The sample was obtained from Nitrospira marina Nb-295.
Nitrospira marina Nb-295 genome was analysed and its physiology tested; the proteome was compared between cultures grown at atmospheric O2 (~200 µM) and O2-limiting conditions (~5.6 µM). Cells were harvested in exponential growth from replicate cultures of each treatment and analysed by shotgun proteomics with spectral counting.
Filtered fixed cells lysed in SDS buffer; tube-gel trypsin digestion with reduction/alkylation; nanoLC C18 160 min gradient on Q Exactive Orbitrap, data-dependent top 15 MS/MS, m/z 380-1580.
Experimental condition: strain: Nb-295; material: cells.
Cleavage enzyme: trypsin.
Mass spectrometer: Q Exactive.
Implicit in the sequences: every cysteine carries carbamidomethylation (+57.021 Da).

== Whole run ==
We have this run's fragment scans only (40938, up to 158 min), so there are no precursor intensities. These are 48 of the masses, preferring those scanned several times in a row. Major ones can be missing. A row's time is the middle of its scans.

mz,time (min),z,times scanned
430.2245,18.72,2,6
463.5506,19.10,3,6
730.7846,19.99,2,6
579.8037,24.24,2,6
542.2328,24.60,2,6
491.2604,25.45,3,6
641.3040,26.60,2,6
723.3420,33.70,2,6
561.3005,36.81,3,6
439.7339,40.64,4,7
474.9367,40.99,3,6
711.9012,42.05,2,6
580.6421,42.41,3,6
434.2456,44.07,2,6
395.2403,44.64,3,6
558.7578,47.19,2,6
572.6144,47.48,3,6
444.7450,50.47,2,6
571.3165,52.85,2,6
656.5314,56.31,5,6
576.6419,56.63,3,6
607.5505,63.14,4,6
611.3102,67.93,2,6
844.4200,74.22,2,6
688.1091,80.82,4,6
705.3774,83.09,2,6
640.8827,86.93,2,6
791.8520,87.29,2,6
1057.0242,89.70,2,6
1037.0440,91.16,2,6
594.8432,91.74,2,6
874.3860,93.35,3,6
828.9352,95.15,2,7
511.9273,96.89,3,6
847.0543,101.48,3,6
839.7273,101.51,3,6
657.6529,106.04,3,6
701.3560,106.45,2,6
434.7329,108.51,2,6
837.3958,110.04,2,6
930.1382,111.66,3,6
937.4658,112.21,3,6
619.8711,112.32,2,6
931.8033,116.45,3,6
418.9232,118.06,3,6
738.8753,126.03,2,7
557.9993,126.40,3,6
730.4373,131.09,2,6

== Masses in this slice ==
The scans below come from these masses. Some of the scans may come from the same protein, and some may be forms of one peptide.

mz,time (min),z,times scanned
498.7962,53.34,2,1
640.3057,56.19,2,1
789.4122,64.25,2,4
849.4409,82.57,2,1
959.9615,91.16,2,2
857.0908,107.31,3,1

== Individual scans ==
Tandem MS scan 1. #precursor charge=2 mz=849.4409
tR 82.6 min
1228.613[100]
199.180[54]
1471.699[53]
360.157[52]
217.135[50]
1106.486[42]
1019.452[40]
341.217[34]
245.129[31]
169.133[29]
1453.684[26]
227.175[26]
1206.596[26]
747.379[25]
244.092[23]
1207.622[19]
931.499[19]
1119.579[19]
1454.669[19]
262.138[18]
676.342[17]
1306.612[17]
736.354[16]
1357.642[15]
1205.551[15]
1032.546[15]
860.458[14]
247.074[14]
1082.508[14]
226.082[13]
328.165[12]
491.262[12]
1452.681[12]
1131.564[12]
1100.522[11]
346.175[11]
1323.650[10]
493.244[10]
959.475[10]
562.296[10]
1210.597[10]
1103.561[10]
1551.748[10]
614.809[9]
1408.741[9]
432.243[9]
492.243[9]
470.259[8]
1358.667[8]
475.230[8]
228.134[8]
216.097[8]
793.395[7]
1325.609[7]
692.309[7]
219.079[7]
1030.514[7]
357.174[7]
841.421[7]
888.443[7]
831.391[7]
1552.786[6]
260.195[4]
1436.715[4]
Top candidate: unknown

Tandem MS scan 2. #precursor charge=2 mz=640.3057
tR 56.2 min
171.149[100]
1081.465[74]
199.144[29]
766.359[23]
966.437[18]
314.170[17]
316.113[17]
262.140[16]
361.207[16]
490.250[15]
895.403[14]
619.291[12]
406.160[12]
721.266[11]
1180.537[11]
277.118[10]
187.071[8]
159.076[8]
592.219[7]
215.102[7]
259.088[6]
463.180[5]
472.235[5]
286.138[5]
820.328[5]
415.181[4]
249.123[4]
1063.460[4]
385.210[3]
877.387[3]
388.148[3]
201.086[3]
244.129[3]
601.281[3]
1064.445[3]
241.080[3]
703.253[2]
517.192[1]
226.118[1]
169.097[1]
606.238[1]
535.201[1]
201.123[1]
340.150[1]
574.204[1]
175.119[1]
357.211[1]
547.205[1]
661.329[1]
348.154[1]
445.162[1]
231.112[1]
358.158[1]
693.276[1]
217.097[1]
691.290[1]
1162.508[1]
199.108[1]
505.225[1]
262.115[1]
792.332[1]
Top candidate: VVDAEFEEVDK
Probability: 99%
Competing matches: n/a
Protein: Chaperone protein DnaK (dnaK, A0A0K2GDF1, Nitrospira moscoviensis)
What each peak is:
  159.08 int DA-CO
  171.15 a2
  187.07 int DA
  199.14 b2
  201.09 int AE
  215.10 int VD
  244.13 y2-H2O
  249.12 int EF-CO
  262.14 y2
  277.12 int EF
  286.14 int VDA
  314.17 b3
  316.11 int DAE
  340.15 int EEV-H2O
  348.15 int AEF
  357.21 a4
  358.16 int EEV
  361.21 y3
  385.21 b4
  388.15 int EFE-H2O
  406.16 int EFE
  415.18 int VDAE
  463.18 int DAEF
  472.24 y4-H2O
  490.25 y4
  505.23 int FEEV
  535.20 int EFEE
  601.28 y5-H2O
  619.29 y5
  766.36 y6
  877.39 y7-H2O
  895.40 y7
  966.44 y8
  1063.46 y9-H2O
  1064.45 y9-NH3
  1081.47 y9
  1180.54 y10

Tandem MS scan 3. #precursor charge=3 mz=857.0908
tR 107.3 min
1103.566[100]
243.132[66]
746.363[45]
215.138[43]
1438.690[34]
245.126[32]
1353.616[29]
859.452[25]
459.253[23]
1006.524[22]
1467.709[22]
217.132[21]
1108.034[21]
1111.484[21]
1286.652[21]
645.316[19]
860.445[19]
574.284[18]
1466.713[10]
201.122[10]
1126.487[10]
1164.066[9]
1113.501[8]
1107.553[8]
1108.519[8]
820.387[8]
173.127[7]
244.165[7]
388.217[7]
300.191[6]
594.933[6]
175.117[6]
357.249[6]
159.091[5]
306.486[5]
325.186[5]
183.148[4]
Top candidate: IELSSSQETEINLPFITADASGPK and a sodium ion in place of a proton (+21.982 Da), position not fixed by the fragments
Probability: 90%
Competing matches: n/a
Protein: Chaperone protein DnaK (dnaK, A0A0K2GDF1, Nitrospira moscoviensis)
What each peak is:
  173.13 int LS-CO
  201.12 int LS
  215.14 a2
  217.13 int PF-CO
  243.13 b2
  244.17 y2
  245.13 int PF
  325.19 int NLP
  388.22 y4
  459.25 y5
  574.28 y6
  645.32 y7
  746.36 y8
  859.45 y9
  1006.52 y10
  1103.57 y11
  1126.49 b10
  1164.07 y22^2
  1353.62 b12
  1438.69 a13
  1466.71 b13

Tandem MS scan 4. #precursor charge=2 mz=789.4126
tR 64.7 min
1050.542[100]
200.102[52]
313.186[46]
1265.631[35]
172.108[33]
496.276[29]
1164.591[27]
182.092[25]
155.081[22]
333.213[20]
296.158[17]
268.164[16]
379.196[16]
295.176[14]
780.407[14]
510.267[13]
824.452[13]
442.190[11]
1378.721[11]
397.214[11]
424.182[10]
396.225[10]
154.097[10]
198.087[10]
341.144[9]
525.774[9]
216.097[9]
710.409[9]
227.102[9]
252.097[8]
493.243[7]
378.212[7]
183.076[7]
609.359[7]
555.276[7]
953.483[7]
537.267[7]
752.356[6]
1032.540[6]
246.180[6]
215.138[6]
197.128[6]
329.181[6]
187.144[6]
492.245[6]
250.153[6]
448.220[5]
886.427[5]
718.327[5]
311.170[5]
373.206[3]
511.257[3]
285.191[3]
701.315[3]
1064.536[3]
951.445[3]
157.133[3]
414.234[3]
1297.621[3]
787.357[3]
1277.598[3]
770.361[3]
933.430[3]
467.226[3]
Top candidate: no confident match

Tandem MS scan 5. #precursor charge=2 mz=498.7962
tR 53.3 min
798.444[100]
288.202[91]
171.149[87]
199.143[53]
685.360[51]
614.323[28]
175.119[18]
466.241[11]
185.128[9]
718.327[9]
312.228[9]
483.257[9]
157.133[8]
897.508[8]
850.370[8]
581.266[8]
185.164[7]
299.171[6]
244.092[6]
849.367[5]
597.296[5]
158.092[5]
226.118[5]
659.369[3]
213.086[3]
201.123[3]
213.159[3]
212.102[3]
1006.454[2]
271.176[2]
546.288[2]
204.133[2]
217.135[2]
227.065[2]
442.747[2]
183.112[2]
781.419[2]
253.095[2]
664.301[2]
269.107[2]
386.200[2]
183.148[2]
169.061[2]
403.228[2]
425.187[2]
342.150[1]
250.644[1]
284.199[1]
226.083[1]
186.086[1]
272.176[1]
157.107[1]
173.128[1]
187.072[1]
Top candidate: VVLAVDQPR
Probability: 99%
Competing matches: n/a
Protein: Universal stress protein (NSPZN2_130046, A0ABM8R927, Nitrospira defluvii)
What each peak is:
  157.11 y1-H2O
  157.13 int LA-CO
  158.09 y1-NH3
  171.15 a2
  175.12 y1
  185.13 int LA
  185.16 int VL-CO
  199.14 b2
  213.16 int VL
  226.12 int QP
  244.09 int DQ
  284.20 int VLA
  312.23 b3
  597.30 y5-NH3
  614.32 y5
  685.36 y6
  781.42 y7-NH3
  798.44 y7
  897.51 y8

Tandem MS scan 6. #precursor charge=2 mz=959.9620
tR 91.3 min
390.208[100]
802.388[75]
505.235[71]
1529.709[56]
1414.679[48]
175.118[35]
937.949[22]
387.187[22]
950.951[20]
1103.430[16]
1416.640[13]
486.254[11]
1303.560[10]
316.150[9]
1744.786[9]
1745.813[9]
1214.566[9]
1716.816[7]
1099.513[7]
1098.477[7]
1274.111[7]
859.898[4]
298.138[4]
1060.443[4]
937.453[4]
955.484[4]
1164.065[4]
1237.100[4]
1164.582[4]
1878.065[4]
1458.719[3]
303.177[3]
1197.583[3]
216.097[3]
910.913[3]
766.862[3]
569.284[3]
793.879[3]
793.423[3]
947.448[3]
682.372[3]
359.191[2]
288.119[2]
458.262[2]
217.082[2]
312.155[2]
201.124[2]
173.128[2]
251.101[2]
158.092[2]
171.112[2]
Top candidate: not identified

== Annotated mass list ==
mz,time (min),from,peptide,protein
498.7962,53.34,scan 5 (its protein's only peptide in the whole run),VVLAVDQPR,Universal stress protein (A0ABM8R927) (rests on one peptide)
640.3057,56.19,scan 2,VVDAEFEEVDK,dnaK
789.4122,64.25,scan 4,unknown,-
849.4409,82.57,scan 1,unknown,-
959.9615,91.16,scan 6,unknown,-
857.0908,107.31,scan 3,IELSSSQETEINLPFITADASGPK with a sodium ion in place of a proton (+21.982 Da); the site is not settled,dnaK

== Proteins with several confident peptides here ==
- Scans 2 and 3: 2 peptides of Chaperone protein DnaK (dnaK, A0A0K2GDF1, Nitrospira moscoviensis). These scans cover residues 266-289 and 626-636 of its 639 residues.